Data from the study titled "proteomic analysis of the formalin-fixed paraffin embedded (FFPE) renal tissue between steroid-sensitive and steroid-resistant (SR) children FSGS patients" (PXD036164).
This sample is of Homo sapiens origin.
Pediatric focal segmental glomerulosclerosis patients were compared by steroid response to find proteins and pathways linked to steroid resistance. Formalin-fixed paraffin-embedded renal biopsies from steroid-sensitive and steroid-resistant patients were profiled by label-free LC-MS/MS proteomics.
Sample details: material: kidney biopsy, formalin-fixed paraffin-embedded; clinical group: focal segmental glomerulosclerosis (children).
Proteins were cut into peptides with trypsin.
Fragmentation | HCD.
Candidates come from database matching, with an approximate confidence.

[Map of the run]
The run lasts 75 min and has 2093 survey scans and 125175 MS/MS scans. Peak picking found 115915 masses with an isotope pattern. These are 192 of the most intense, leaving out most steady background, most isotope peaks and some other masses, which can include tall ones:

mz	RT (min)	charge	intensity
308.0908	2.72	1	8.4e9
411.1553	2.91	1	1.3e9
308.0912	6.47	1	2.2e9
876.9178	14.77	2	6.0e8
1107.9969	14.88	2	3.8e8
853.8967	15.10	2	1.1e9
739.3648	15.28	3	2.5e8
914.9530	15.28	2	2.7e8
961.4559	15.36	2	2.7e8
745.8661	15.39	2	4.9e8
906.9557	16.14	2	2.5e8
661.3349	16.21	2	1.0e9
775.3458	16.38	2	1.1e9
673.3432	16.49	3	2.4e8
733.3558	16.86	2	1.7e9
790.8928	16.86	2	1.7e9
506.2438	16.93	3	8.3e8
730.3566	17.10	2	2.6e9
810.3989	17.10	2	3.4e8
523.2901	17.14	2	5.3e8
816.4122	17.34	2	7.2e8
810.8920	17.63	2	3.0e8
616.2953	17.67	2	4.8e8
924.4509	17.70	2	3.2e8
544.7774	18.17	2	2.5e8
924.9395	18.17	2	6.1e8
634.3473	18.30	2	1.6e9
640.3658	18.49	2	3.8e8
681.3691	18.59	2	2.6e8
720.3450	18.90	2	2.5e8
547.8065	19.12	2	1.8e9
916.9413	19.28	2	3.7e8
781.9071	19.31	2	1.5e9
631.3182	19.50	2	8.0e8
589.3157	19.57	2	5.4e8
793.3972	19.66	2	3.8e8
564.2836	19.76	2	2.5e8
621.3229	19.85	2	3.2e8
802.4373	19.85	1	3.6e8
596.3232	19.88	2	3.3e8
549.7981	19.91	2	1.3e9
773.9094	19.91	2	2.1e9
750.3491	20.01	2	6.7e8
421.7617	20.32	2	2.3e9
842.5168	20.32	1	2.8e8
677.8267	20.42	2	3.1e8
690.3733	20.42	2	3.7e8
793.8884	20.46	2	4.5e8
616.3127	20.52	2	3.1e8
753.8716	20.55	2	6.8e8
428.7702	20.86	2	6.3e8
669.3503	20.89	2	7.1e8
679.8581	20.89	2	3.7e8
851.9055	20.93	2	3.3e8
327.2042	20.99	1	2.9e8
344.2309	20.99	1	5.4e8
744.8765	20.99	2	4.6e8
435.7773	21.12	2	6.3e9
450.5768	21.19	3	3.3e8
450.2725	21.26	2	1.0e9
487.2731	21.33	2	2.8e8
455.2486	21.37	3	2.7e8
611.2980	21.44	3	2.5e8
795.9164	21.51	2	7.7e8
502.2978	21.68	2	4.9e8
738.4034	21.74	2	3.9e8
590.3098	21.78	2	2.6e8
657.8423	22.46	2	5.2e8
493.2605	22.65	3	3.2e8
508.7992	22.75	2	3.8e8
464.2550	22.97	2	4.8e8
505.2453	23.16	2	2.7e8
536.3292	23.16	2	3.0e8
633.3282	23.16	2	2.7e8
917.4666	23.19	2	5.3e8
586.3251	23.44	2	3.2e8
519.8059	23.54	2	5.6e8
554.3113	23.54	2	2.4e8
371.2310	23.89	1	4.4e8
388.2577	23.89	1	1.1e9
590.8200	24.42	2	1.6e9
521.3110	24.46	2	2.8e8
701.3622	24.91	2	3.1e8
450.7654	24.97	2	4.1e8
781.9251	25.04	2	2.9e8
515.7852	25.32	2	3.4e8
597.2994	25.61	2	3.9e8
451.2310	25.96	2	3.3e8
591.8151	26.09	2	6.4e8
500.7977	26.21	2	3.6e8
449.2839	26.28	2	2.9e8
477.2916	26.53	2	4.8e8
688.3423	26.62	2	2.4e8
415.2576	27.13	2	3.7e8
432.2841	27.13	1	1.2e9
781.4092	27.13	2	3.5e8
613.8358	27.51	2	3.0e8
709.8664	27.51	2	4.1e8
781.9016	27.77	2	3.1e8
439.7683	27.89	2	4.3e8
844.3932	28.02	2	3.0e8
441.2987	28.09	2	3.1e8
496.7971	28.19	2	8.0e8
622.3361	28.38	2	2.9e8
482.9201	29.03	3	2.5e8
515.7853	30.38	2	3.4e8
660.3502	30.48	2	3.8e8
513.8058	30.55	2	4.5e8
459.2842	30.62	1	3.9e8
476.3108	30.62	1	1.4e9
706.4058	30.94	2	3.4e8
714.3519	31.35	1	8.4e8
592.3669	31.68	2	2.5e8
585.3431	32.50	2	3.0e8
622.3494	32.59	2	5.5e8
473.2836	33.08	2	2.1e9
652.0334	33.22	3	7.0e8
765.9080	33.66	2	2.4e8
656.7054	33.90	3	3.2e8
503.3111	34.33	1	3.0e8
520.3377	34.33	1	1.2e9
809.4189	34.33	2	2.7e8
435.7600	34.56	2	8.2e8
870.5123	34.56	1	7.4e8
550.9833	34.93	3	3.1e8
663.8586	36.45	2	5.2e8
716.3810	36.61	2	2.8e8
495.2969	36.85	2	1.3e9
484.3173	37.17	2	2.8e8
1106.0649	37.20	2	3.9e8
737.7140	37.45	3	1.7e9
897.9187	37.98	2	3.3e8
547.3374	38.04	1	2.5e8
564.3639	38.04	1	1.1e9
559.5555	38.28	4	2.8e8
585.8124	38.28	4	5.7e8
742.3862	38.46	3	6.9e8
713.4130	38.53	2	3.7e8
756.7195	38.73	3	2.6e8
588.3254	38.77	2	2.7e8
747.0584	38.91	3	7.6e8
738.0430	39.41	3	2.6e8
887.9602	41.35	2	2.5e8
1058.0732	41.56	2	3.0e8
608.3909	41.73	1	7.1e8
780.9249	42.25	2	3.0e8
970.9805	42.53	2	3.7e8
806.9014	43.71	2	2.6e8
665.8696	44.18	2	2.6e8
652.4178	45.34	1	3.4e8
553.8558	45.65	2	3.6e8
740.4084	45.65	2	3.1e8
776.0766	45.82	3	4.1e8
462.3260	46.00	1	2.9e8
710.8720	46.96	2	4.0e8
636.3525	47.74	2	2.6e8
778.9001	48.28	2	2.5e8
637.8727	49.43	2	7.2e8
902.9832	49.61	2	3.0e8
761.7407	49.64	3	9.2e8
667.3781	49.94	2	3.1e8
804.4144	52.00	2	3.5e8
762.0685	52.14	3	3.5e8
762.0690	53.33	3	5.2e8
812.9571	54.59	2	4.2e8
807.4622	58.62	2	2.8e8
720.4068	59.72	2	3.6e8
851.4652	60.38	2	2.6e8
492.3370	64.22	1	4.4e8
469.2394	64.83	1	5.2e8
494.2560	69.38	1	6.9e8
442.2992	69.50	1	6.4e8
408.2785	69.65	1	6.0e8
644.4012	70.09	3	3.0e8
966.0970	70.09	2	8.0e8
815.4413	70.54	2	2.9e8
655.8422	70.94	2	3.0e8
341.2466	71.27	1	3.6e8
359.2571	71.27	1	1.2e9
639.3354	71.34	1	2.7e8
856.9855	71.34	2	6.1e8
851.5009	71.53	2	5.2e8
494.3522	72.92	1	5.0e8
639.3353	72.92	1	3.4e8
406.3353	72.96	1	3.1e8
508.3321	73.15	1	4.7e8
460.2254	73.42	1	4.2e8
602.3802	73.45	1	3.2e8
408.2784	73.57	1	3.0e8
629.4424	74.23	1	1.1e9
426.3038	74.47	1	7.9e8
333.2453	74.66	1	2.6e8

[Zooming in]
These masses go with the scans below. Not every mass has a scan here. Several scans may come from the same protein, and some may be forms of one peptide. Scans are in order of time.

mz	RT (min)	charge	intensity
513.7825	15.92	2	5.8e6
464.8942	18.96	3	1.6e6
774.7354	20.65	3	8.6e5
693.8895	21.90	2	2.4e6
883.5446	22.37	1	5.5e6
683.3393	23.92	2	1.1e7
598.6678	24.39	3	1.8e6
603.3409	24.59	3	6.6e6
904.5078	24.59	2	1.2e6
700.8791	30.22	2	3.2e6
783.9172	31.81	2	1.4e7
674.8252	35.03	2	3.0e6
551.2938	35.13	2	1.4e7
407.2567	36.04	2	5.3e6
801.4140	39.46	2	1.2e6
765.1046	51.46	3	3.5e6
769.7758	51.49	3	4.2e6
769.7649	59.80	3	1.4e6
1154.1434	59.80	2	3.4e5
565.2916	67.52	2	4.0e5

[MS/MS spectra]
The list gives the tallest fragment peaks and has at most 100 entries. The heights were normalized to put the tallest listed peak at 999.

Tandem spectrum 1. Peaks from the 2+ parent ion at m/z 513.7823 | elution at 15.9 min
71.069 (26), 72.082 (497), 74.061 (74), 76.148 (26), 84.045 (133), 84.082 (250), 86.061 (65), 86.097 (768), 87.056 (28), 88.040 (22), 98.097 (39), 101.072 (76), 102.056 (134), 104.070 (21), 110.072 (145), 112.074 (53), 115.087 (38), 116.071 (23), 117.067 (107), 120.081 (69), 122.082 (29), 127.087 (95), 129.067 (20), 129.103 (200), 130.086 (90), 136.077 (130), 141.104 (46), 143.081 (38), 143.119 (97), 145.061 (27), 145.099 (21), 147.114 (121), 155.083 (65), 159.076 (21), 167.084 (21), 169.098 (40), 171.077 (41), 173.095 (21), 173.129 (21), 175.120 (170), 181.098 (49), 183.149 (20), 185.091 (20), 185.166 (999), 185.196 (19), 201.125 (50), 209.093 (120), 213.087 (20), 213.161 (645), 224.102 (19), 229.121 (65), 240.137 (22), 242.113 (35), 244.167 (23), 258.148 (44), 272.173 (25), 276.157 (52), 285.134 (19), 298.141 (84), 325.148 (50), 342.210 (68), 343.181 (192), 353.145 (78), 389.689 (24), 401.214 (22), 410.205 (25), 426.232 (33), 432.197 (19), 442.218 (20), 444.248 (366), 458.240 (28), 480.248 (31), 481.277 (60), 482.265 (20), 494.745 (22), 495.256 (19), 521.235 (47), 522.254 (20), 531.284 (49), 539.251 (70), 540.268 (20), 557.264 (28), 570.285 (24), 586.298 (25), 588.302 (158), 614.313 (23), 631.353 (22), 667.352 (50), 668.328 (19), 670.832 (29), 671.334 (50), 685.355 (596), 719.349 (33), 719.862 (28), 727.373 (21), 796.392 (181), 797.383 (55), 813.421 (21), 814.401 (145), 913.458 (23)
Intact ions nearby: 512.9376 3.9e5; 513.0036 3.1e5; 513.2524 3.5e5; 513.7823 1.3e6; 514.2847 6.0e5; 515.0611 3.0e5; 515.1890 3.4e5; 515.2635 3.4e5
Assignment: LVEPGSPAEK
Match probability: 99%
From: Na(+)/H(+) exchange regulatory cofactor NHE-RF1 (NHERF1, O14745)
Peak assignments:
147.114,y1
276.157,y2
444.248,y4
531.284,y5
588.302,y6
685.355,y7
343.181,y7++
814.401,y8
213.161,b2
129.103,y1-H2O
130.086,y1-NH3
258.148,y2-H2O
668.328,y7-NH3
796.392,y8-H2O
185.166,a2
117.067,internal GS-CO
127.087,internal PG-CO
141.104,internal PA-CO
145.061,internal GS
155.083,internal PG
167.084,internal SP-H2O
169.098,internal PA
185.091,internal SP
201.125,internal VE-CO
224.102,internal PGS-H2O
229.121,internal VE
242.113,internal PGS
298.141,internal PAE
410.205,internal PGSPA
539.251,internal PGSPAE
72.082,Imm-V
84.045,Imm-E-H2O
84.082,Imm-K-NH3
86.097,Imm-L/I
102.056,Imm-E

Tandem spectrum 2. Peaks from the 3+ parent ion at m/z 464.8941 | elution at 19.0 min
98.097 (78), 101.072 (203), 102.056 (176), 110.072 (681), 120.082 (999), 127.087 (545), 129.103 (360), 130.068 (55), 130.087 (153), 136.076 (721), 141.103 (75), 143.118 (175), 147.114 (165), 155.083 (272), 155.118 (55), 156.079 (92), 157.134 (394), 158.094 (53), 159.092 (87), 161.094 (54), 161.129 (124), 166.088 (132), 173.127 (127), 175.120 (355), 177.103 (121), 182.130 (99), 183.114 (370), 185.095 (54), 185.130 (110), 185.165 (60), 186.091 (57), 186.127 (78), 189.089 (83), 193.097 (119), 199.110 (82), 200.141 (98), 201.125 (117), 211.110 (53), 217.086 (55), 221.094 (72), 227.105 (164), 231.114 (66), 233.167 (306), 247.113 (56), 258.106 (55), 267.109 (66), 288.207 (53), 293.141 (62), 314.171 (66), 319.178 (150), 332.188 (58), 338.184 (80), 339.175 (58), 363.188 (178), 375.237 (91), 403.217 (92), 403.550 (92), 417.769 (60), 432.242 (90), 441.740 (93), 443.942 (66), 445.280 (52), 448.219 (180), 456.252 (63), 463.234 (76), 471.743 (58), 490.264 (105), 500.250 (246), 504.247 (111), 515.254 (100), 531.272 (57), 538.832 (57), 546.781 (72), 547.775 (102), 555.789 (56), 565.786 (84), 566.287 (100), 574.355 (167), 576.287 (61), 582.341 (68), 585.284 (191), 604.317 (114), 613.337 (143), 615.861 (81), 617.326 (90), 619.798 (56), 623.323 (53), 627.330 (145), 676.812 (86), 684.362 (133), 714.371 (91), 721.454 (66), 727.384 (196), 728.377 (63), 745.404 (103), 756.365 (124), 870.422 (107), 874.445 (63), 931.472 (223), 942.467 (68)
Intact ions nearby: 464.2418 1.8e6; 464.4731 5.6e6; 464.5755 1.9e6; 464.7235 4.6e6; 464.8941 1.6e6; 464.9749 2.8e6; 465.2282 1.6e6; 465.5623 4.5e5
Assignment: none found

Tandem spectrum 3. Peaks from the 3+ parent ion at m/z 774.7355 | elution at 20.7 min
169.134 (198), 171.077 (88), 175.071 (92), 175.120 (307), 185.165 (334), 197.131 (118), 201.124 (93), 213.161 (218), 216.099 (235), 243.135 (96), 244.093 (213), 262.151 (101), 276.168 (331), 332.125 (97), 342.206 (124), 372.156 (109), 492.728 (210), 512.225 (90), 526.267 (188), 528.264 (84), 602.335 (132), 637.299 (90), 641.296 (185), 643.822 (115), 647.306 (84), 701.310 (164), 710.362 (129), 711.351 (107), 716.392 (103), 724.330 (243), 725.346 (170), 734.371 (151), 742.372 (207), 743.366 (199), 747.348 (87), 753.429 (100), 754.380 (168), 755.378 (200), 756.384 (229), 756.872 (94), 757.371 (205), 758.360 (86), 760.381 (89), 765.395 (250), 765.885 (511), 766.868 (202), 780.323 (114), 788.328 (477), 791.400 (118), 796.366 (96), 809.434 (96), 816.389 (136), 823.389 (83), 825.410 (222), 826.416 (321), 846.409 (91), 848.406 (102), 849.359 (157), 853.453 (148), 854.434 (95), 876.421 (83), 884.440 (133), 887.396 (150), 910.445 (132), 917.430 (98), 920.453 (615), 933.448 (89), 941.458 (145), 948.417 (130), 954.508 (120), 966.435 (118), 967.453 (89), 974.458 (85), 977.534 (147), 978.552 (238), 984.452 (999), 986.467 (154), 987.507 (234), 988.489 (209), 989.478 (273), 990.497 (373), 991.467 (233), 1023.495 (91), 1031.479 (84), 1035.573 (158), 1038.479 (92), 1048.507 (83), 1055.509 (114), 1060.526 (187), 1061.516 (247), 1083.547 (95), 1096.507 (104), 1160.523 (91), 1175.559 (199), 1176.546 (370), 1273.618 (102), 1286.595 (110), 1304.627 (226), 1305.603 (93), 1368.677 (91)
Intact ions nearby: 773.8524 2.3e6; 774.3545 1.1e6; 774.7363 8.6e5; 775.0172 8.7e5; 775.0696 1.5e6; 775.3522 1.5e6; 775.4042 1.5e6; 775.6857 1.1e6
Assignment: LVEVNGENVEK[Formyl]ETHQQVVSR
Match probability: 35%
From: Na(+)/H(+) exchange regulatory cofactor NHE-RF1 (NHERF1, O14745), if the peptide is right
Peak assignments:
175.120,y1
262.151,y2
716.392,y6
853.453,y7
734.371,y12++
791.400,y13++
884.440,y15++
941.458,y16++
1055.509,y18++
213.161,b2
342.206,b3
954.508,b9
1083.547,b10
1368.677,b12
185.165,a2

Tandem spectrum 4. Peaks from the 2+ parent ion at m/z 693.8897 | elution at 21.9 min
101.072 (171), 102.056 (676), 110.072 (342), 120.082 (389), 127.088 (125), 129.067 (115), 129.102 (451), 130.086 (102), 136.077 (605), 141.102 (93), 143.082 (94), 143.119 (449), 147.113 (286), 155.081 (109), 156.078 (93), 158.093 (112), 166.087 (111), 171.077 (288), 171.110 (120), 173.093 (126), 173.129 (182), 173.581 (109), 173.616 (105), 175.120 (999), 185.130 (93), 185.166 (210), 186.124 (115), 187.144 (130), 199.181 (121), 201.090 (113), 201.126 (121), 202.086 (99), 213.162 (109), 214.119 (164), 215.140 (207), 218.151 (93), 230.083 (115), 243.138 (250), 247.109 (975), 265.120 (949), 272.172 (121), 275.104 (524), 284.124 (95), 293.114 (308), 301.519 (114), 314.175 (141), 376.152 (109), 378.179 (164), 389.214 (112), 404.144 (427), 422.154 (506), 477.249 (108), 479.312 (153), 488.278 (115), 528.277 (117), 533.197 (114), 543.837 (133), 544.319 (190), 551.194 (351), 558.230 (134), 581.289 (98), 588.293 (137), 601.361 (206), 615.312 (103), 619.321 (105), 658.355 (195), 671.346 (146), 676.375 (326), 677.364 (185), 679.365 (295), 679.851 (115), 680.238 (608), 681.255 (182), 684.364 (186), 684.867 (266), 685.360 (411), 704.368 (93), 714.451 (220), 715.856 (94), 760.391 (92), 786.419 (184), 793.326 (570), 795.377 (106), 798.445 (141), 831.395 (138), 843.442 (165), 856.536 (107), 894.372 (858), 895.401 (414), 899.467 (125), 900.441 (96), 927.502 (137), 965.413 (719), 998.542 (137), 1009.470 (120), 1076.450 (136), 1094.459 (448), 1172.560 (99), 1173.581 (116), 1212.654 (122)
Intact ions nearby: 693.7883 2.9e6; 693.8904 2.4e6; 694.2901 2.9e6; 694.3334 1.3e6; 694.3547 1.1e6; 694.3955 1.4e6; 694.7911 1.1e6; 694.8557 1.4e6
Assignment: AGGDETK[Methyl]LLVVDR
Match probability: 35%
From: Na(+)/H(+) exchange regulatory cofactor NHE-RF1 (NHERF1, O14745), if the peptide is right
Peak assignments:
175.120,y1
389.214,y3
488.278,y4
601.361,y5
714.451,y6
479.312,y8++
543.837,y9++
658.355,y12++
129.067,b2
899.467,b9
998.542,b10
1212.654,b12
101.072,a2
158.093,a3
684.867,parent-H2O++
685.360,parent-NH3++
102.056,Imm-E

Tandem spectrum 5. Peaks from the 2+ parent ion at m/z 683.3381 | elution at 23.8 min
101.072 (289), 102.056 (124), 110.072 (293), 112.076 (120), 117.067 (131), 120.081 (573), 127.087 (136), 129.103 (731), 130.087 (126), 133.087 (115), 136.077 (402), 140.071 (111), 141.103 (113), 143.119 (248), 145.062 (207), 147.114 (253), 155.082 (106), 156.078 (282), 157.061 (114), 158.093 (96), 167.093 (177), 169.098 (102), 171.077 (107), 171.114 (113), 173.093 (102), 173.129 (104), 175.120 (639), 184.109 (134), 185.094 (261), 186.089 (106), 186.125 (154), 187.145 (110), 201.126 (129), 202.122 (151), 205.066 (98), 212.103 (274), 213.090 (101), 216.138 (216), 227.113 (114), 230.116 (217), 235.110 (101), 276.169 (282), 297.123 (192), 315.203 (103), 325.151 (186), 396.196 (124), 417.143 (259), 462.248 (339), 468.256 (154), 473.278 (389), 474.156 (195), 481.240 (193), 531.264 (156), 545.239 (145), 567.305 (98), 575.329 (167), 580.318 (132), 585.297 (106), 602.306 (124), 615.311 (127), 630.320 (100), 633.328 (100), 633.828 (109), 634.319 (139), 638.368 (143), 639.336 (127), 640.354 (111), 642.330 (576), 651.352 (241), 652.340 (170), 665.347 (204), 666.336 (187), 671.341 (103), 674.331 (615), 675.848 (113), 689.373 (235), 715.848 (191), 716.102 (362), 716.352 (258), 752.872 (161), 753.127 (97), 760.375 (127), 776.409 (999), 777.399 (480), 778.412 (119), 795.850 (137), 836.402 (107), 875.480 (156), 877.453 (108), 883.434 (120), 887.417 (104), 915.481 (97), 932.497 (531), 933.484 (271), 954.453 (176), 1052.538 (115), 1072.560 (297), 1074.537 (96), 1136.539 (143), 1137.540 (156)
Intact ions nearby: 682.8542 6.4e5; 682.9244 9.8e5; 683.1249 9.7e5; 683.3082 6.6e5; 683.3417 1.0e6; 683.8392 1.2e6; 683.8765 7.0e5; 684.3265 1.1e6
Assignment: QTGM[Oxidation]GVSNLWTR
Match probability: 99%
From: Organic anion transporter 3 (SLC22A8, Q8TCC7)
Peak assignments:
175.120,y1
276.169,y2
462.248,y3
575.329,y4
689.373,y5
776.409,y6
875.480,y7
932.497,y8
1136.539,y10
230.116,b2
158.093,y1-NH3
915.481,y8-NH3
531.264,y9-H2O++
1072.560,y10-CH4SO
212.103,b2-H2O
213.090,b2-NH3
417.143,b4-NH3
101.072,a1
202.122,a2
674.331,parent-H2O++
1137.540,y10 M+1

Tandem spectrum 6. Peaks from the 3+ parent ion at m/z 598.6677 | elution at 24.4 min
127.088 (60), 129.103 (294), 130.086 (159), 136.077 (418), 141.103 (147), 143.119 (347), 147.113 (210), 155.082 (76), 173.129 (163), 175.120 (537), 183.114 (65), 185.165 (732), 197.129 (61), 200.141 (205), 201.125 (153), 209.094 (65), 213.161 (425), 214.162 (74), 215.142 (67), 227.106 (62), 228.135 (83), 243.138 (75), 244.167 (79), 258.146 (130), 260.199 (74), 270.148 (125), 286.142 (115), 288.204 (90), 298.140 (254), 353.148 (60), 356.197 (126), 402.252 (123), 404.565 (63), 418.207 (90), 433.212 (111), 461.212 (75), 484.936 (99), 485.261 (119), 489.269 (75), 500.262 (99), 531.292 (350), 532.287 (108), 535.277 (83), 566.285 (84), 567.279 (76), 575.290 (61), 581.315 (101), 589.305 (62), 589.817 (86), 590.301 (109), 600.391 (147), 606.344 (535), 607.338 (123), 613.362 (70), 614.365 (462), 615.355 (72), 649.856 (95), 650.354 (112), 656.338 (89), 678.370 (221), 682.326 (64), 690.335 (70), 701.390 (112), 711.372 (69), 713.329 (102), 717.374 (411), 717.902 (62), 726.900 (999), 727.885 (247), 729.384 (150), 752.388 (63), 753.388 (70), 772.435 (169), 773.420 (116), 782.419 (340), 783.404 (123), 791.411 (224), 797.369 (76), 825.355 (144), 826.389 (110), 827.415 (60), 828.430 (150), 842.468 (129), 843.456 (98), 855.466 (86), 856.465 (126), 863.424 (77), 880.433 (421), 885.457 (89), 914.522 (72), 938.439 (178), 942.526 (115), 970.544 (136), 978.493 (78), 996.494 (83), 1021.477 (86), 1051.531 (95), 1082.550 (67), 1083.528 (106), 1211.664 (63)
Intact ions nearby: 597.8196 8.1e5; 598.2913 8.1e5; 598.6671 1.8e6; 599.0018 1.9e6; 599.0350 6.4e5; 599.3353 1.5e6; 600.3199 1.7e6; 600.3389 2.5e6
Against scan 1, the neutral mass is about 767.43 Da heavier. The peaks in common include scan 1's b2. Shifted by that mass, divided by the ion's charge: scan 1's y4 to 1211.664 (y12 here), y7++ to 726.900 (y15++ here).
Assignment: LVEPGSPAEK[Methyl]AGLLAGDR
Match probability: 65%
Alternative assignments: LVEPGSPAE[Methyl]KAGLLAGDR (confidence 20%)
Localization is not certain.
From: Na(+)/H(+) exchange regulatory cofactor NHE-RF1 (NHERF1, O14745)
Peak assignments under the best match:
175.120,y1
418.207,y4
531.292,y5
701.390,y7
772.435,y8
1211.664,y12
606.344,y12++
649.856,y13++
678.370,y14++
726.900,y15++
484.936,y15+++
791.411,y16++
213.161,b2
880.433,b9
717.902,y15-H2O++
782.419,y16-H2O++
185.165,a2
298.140,internal PAE
650.354,y13++ M+1

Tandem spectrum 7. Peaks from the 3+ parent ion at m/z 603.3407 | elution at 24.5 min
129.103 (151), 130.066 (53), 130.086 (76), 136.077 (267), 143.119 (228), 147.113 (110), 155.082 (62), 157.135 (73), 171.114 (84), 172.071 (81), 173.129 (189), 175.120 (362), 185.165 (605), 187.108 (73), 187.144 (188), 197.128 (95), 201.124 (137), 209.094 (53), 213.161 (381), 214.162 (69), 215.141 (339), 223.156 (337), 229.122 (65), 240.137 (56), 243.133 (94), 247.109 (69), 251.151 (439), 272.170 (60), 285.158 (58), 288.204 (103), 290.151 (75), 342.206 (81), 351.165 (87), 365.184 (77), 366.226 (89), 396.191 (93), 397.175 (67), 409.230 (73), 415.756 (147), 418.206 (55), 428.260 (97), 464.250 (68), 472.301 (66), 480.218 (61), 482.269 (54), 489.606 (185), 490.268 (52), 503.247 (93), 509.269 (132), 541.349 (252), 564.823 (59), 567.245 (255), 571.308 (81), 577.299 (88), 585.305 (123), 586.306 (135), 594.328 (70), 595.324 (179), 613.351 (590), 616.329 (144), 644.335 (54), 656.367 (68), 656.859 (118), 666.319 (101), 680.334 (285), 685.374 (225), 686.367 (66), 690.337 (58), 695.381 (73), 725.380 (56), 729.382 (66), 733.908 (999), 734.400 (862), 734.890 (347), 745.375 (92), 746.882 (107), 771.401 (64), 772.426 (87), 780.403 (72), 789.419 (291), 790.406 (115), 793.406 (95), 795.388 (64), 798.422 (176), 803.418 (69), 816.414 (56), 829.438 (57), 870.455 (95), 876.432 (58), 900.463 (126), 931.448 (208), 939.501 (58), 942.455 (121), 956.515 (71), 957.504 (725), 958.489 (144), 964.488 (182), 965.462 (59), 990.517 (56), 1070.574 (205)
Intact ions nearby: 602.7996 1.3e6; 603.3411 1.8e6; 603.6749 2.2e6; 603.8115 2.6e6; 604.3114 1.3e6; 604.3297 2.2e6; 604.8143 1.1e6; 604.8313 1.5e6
Assignment: LVEPGSPAEK[Dimethyl]AGLLAGDR
Match probability: 85%
From: Na(+)/H(+) exchange regulatory cofactor NHE-RF1 (NHERF1, O14745)
Peak assignments:
175.120,y1
290.151,y2
418.206,y4
772.426,y8
564.823,y11++
613.351,y12++
656.859,y13++
685.374,y14++
733.908,y15++
489.606,y15+++
798.422,y16++
213.161,b2
342.206,b3
725.380,y15-NH3++
789.419,y16-H2O++
185.165,a2

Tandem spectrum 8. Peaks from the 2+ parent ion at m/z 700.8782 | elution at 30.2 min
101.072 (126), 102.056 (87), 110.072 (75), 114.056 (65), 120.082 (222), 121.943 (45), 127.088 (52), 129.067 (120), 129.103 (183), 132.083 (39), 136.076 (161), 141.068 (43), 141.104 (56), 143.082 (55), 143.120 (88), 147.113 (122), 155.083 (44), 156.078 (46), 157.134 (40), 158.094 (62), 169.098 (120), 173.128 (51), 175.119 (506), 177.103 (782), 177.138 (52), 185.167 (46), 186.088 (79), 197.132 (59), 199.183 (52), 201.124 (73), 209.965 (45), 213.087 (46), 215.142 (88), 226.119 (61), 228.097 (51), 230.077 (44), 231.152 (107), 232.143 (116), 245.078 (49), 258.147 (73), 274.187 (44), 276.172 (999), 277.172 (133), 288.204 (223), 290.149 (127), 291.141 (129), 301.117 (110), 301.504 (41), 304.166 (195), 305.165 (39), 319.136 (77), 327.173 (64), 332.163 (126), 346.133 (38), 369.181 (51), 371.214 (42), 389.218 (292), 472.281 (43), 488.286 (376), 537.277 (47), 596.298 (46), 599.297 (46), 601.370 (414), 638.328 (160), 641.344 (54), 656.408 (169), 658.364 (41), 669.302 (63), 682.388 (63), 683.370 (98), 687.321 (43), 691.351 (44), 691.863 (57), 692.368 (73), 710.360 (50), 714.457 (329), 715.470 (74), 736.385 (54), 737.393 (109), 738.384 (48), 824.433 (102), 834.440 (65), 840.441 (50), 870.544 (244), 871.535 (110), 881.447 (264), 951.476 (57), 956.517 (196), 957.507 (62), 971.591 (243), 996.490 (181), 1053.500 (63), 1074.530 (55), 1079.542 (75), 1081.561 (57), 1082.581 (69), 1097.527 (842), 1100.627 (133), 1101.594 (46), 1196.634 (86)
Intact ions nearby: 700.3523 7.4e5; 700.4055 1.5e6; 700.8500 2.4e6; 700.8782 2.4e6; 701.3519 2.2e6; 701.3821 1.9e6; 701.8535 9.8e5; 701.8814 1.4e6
Assignment: AGGDETK[Formyl]LLVVDR
Match probability: 90%
From: Na(+)/H(+) exchange regulatory cofactor NHE-RF1 (NHERF1, O14745)
Peak assignments:
175.119,y1
290.149,y2
389.218,y3
488.286,y4
601.370,y5
714.457,y6
870.544,y7
971.591,y8
1100.627,y9
129.067,b2
186.088,b3
301.117,b4
101.072,a2
158.094,a3
691.863,parent-H2O++
692.368,parent-NH3++
230.077,internal GGD
102.056,Imm-E

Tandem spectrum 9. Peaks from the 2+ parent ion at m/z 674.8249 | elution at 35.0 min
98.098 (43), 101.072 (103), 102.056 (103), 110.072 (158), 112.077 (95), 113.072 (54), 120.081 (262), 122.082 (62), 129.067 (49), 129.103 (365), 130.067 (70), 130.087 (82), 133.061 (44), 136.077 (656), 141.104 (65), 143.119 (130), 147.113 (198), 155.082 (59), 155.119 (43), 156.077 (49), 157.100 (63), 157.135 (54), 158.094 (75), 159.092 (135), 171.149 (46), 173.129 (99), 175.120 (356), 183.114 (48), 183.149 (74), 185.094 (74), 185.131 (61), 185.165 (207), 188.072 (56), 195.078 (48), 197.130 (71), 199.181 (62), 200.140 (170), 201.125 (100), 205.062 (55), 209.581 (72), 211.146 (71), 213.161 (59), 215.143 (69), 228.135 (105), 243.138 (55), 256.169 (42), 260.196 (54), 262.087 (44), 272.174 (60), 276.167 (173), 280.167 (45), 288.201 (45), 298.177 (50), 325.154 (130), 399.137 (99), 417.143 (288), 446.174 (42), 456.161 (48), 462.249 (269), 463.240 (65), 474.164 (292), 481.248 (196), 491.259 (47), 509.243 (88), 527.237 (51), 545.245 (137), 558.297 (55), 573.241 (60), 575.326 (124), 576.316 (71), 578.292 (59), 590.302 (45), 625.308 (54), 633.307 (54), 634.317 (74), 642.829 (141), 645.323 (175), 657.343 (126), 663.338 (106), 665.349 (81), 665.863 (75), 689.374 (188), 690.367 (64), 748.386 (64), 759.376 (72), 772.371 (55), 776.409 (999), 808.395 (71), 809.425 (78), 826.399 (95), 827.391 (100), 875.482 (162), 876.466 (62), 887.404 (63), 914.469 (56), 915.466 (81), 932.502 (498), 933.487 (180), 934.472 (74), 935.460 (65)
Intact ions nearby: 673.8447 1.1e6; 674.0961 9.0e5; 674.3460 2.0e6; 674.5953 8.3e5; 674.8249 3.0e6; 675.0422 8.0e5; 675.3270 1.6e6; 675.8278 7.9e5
Relative to scan 5, this peptide measures about 17.03 Da lighter. The peaks in common include scan 5's y1, y2, y3, y4, y5, y6, y7 and y8.
Assignment: [Gln->pyro-Glu]-QTGM[Oxidation]GVSNLWTR
Match probability: 99%
From: Organic anion transporter 3 (SLC22A8, Q8TCC7)
Peak assignments:
175.120,y1
276.167,y2
462.249,y3
575.326,y4
689.374,y5
776.409,y6
875.482,y7
932.502,y8
417.143,b4
474.164,b5
573.241,b6
887.404,b9
158.094,y1-NH3
558.297,y4-NH3
759.376,y6-NH3
914.469,y8-H2O
915.466,y8-NH3
195.078,b2-H2O
399.137,b4-H2O
456.161,b5-H2O
185.094,a2
446.174,a5
545.245,a6
262.087,internal GM[Oxidation]G
101.072,Imm-Q
159.092,Imm-W

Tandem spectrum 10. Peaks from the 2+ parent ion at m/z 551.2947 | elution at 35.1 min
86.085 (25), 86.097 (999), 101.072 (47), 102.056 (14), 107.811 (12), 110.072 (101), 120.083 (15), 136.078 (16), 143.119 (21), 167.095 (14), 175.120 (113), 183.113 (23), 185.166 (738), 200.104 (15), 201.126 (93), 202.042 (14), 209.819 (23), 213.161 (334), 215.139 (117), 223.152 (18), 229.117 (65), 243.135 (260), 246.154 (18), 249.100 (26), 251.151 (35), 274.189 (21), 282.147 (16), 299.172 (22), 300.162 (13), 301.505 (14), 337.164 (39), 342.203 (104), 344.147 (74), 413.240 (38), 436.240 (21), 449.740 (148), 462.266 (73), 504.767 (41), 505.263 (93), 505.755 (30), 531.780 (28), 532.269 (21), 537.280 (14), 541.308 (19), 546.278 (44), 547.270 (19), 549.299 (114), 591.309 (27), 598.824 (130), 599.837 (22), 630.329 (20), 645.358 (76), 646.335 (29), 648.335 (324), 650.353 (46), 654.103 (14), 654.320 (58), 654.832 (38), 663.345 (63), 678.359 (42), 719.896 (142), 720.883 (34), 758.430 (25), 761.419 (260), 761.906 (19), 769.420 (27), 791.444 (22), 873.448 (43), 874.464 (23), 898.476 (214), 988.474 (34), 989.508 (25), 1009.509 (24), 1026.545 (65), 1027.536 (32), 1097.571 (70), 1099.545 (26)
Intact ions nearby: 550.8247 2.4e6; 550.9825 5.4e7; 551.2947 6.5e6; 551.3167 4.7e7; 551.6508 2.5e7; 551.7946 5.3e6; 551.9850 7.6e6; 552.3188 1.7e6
Assignment: LDDLVNWAR
Match probability: 99%
From: NADH dehydrogenase [ubiquinone] iron-sulfur protein 7, mitochondrial (NDUFS7, O75251)
Peak assignments:
175.120,y1
246.154,y2
546.278,y4
645.358,y5
758.430,y6
873.448,y7
988.474,y8
229.117,b2
344.147,b3
201.126,a2
86.097,Imm-L/I
Likely interfering peptide: LVLEVAQHLGESTVR [z=3] - b2 213.161, y2 274.189, y4 462.266, y5 591.309, y6 648.335, y7 761.419, y8 898.476, y10 1097.571

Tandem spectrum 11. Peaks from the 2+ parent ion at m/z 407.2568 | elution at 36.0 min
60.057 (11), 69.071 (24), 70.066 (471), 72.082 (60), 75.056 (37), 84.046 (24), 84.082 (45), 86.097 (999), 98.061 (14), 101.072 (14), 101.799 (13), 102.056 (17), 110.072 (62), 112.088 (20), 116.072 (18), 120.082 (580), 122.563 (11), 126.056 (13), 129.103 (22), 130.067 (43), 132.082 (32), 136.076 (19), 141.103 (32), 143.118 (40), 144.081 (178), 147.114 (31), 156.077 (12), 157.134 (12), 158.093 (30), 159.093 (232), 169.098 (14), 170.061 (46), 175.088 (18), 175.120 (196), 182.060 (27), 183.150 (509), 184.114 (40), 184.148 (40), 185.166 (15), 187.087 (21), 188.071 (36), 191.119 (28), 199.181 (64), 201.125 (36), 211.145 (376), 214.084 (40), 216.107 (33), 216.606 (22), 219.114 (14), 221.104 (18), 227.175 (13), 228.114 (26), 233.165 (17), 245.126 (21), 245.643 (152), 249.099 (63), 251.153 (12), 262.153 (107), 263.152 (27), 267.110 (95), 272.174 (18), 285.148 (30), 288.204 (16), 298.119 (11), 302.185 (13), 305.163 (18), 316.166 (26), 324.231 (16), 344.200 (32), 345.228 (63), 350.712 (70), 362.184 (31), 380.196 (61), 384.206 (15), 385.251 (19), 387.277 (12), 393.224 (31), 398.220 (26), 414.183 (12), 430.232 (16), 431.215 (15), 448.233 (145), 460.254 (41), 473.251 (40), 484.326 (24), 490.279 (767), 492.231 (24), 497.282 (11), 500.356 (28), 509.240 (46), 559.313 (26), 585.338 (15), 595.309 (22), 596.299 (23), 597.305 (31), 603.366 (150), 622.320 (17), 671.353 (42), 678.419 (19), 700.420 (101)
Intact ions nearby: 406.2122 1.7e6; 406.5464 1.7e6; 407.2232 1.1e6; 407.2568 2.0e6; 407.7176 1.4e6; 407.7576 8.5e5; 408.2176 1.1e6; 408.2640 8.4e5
Assignment: LPLPAFR
Match probability: 98%
From: Rab-like protein 6 (RABL6, Q3YEC7)
Peak assignments:
175.120,y1
393.224,y3
490.279,y4
245.643,y4++
603.366,y5
302.185,y5++
700.420,y6
350.712,y6++
211.145,b2
324.231,b3
158.093,y1-NH3
305.163,y2-NH3
473.251,y4-NH3
183.150,a2
141.103,internal PA-CO
169.098,internal PA
191.119,internal AF-CO
219.114,internal AF
316.166,internal PAF
70.066,Imm-P
86.097,Imm-L/I
112.088,Imm-R-NH3
120.082,Imm-F
Likely interfering peptide: EHLELFWSR [z=3] - y2 262.153, b2 267.110, b3 380.196, y3 448.233, b4 509.240, b5 622.320

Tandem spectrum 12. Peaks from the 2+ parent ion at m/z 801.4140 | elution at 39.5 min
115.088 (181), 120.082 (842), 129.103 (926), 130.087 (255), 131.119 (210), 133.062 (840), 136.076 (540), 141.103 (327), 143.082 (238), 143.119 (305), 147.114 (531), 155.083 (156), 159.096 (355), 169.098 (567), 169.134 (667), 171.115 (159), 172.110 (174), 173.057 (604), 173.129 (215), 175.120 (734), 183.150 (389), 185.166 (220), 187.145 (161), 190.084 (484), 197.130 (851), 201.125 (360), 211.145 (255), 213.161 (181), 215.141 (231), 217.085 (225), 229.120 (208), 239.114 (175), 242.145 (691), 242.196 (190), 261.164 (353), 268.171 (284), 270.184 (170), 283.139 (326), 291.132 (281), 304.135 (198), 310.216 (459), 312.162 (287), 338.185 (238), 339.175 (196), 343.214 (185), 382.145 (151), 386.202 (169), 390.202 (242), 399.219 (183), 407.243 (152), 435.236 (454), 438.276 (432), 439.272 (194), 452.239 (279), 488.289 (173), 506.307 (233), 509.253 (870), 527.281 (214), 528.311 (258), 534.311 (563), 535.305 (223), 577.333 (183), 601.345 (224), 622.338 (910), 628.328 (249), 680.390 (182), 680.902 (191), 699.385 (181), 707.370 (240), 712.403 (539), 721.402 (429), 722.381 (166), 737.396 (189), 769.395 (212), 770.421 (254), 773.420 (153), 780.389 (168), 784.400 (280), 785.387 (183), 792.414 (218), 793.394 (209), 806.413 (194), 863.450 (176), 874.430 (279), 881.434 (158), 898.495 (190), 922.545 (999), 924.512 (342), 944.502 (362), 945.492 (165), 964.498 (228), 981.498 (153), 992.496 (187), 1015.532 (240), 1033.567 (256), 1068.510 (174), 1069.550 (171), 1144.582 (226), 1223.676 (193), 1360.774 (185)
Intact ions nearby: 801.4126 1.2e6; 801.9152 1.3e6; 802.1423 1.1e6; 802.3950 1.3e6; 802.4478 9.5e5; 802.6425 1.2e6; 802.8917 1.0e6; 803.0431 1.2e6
Assignment: VPTHVPVC[Trioxidation]VLGNYR
Match probability: 85%
From: Rab-like protein 6 (RABL6, Q3YEC7)
Peak assignments:
175.120,y1
338.185,y2
509.253,y4
622.338,y5
721.402,y6
1068.510,y9
197.130,b2
435.236,b4
534.311,b5
881.434,b8
712.403,b7-H2O
169.134,a2
270.184,a3
407.243,a4
792.414,parent-H2O++
136.076,Imm-Y

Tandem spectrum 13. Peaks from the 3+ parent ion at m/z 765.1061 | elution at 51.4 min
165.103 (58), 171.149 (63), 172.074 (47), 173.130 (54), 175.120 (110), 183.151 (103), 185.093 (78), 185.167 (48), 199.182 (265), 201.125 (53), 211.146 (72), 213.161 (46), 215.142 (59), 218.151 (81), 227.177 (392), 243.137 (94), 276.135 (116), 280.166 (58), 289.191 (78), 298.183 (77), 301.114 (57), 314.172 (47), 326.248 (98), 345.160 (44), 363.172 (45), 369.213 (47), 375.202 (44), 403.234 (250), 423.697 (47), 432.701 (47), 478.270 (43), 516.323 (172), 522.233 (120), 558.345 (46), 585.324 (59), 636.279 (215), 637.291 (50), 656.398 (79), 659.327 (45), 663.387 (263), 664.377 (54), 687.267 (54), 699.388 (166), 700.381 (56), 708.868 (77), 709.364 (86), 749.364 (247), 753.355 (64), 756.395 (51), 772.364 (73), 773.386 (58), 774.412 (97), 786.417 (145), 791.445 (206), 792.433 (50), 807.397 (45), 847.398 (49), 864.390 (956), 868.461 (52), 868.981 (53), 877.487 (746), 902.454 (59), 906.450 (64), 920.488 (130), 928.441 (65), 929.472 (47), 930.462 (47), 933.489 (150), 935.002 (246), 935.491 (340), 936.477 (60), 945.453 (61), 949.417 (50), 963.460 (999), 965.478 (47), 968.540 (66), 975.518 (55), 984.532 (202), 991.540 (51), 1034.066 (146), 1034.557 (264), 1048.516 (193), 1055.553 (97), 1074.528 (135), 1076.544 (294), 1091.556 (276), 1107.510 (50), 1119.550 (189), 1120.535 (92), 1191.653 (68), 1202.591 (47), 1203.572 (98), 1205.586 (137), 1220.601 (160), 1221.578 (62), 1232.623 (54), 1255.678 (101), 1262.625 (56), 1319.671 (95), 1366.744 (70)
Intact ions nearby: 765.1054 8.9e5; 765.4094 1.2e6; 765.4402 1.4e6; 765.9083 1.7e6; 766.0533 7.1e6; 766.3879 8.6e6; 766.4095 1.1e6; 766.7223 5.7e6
Assignment: LLVVDPETDEQLQK[Methyl]LGVQVR
Match probability: 25%
Alternative assignments: LLVVDPETDE[Methyl]QLQKLGVQVR (confidence 10%)
Localization is not certain.
From: Na(+)/H(+) exchange regulatory cofactor NHE-RF1 (NHERF1, O14745), if the peptide is right
Peak assignments under the best match:
175.120,y1
558.345,y5
656.398,y11++
877.487,y15++
935.002,y16++
984.532,y17++
1034.066,y18++
227.177,b2
326.248,b3
868.981,y15-NH3++
975.518,y17-H2O++
199.182,a2

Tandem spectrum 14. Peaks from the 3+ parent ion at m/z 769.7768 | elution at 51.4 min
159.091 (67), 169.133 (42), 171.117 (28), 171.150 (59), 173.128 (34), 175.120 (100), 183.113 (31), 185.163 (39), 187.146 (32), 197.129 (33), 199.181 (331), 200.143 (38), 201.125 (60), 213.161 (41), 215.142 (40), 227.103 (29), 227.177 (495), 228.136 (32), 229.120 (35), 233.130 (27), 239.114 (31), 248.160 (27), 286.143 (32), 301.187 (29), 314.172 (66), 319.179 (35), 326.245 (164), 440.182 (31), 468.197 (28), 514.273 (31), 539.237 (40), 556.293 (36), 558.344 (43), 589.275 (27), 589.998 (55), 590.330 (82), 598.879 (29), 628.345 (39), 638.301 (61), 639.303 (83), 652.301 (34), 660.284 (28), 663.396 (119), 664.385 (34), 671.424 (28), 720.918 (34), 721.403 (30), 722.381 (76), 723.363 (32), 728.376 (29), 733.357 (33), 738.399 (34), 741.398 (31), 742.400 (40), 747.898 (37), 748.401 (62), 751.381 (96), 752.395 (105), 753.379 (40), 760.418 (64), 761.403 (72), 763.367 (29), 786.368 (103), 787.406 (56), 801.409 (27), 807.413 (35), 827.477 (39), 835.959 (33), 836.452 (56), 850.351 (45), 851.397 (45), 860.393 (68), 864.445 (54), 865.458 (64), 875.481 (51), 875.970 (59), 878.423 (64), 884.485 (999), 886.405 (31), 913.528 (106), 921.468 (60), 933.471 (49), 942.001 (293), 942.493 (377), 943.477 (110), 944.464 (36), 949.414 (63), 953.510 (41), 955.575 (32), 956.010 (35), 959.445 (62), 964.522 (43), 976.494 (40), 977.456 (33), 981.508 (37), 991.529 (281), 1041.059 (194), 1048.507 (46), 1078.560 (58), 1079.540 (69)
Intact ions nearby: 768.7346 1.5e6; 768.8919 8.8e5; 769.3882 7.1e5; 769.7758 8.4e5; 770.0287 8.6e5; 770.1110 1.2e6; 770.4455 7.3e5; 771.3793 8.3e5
Assignment: LLVVDPETDEQLQK[Dimethyl]LGVQVR
Match probability: 85%
From: Na(+)/H(+) exchange regulatory cofactor NHE-RF1 (NHERF1, O14745)
Peak assignments:
175.120,y1
558.344,y5
671.424,y6
598.879,y10++
663.396,y11++
720.918,y12++
835.959,y14++
884.485,y15++
942.001,y16++
991.529,y17++
1041.059,y18++
227.177,b2
326.245,b3
875.481,b15++
875.970,y15-NH3++
933.471,y16-NH3++
199.181,a2
213.161,internal LV
227.103,internal PE
228.136,internal VQ
314.172,internal VVD

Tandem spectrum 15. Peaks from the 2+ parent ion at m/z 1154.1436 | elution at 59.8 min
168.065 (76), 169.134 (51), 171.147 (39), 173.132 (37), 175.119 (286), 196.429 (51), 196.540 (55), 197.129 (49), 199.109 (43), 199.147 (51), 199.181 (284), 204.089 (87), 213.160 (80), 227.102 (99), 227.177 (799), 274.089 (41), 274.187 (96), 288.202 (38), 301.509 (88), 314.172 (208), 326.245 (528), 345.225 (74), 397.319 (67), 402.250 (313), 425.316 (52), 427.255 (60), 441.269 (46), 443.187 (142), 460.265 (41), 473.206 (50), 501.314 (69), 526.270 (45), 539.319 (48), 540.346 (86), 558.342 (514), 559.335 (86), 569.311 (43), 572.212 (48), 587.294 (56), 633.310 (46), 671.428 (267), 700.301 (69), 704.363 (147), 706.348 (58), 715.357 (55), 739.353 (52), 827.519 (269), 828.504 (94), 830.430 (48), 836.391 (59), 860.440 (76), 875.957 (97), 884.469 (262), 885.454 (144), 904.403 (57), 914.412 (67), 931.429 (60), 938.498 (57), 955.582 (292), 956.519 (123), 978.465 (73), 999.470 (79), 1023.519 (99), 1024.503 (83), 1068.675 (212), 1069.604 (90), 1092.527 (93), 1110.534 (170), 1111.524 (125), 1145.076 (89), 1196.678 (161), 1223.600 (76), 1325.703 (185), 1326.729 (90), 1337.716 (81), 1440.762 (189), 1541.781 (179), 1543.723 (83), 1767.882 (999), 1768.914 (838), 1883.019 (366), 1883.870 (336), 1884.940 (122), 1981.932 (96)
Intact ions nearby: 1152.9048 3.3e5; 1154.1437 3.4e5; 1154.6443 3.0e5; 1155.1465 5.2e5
The same neutral mass as scan 14, at another charge, but 8 min later. A modification may sit on another residue here, which would move the fragments between the two sites. The peaks in common include that scan's b2, b3, y1, y5, y6 and y15++.
Assignment: LLVVDPETDEQLQK[Formyl]LGVQVR
Match probability: 90%
From: Na(+)/H(+) exchange regulatory cofactor NHE-RF1 (NHERF1, O14745)
Peak assignments:
175.119,y1
274.187,y2
402.250,y3
501.314,y4
558.342,y5
671.428,y6
827.519,y7
955.582,y8
1068.675,y9
1440.762,y12
884.469,y15++
227.177,b2
326.245,b3
425.316,b4
540.346,b5
875.957,y15-NH3++
199.181,a2
397.319,a4
314.172,internal VVD
427.255,internal LVVD

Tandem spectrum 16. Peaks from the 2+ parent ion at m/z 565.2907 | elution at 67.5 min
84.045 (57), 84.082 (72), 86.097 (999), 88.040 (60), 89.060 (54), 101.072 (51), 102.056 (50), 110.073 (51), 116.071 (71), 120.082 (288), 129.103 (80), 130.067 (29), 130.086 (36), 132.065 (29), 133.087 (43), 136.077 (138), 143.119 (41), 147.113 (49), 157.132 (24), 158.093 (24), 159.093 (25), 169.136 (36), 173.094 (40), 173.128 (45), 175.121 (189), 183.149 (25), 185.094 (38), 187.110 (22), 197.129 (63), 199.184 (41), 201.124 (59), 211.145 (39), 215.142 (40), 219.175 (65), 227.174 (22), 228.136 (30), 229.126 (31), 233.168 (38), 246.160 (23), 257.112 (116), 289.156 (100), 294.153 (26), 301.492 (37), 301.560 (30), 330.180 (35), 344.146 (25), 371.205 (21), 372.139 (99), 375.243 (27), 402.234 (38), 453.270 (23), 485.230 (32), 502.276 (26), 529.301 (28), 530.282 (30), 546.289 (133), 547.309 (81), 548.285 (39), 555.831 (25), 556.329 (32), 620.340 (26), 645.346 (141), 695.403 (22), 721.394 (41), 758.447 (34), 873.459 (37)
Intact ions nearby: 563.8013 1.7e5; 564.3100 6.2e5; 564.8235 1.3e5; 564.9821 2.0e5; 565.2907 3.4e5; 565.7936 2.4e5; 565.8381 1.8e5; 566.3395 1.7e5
Relative to scan 10, the neutral mass is about 27.99 Da heavier. Recurring here: that scan's y1, y2, y4, y5, y6 and y7. Shifted by that mass: scan 10's b2 to 257.112, b3 to 372.139.
Assignment: [Formyl]-LDDLVNWAR
Match probability: 85%
From: NADH dehydrogenase [ubiquinone] iron-sulfur protein 7, mitochondrial (NDUFS7, O75251)
Peak assignments:
175.121,y1
246.160,y2
546.289,y4
645.346,y5
758.447,y6
873.459,y7
257.112,b2
372.139,b3
485.230,b4
158.093,y1-NH3
229.126,y2-NH3
371.205,y6-NH3++
344.146,a3
86.097,Imm-L/I
88.040,Imm-D
159.093,Imm-W

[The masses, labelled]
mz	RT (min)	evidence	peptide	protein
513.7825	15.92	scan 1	LVEPGSPAEK	NHERF1
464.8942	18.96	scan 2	no label	-
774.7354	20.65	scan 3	LVEVNGENVEK[Formyl]ETHQQVVSR (only a guess)	NHERF1, if the peptide is right
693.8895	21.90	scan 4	AGGDETK[Methyl]LLVVDR (only a guess)	NHERF1, if the peptide is right
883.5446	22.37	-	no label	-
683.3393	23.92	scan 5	QTGM[Oxidation]GVSNLWTR	SLC22A8
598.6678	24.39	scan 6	LVEPGSPAEK[Methyl]AGLLAGDR (site uncertain)	NHERF1
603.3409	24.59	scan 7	LVEPGSPAEK[Dimethyl]AGLLAGDR	NHERF1
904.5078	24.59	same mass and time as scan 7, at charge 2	LVEPGSPAEK[Dimethyl]AGLLAGDR	NHERF1
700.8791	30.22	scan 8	AGGDETK[Formyl]LLVVDR	NHERF1
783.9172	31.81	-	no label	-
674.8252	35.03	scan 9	[Gln->pyro-Glu]-QTGM[Oxidation]GVSNLWTR	SLC22A8
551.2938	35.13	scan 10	LDDLVNWAR	NDUFS7
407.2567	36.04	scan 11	LPLPAFR	RABL6
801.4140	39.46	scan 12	VPTHVPVC[Trioxidation]VLGNYR	RABL6
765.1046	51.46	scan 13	LLVVDPETDEQLQK[Methyl]LGVQVR (only a guess)	NHERF1, if the peptide is right
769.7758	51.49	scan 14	LLVVDPETDEQLQK[Dimethyl]LGVQVR	NHERF1
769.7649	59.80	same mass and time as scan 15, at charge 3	LLVVDPETDEQLQK[Formyl]LGVQVR	NHERF1
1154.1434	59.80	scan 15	LLVVDPETDEQLQK[Formyl]LGVQVR	NHERF1
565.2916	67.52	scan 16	[Formyl]-LDDLVNWAR	NDUFS7

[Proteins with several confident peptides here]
- Scans 1, 6, 7, 8, 14 and 15: 4 peptides of Na(+)/H(+) exchange regulatory cofactor NHE-RF1 (NHERF1, O14745). These scans cover residues 41-58, 88-107 and 221-233 of its 358 residues. Scans 3, 4 and 13 may belong here too.
- Scans 11 and 12: 2 peptides of Rab-like protein 6 (RABL6, Q3YEC7). These scans cover residues 165-178 and 614-620 of its 729 residues.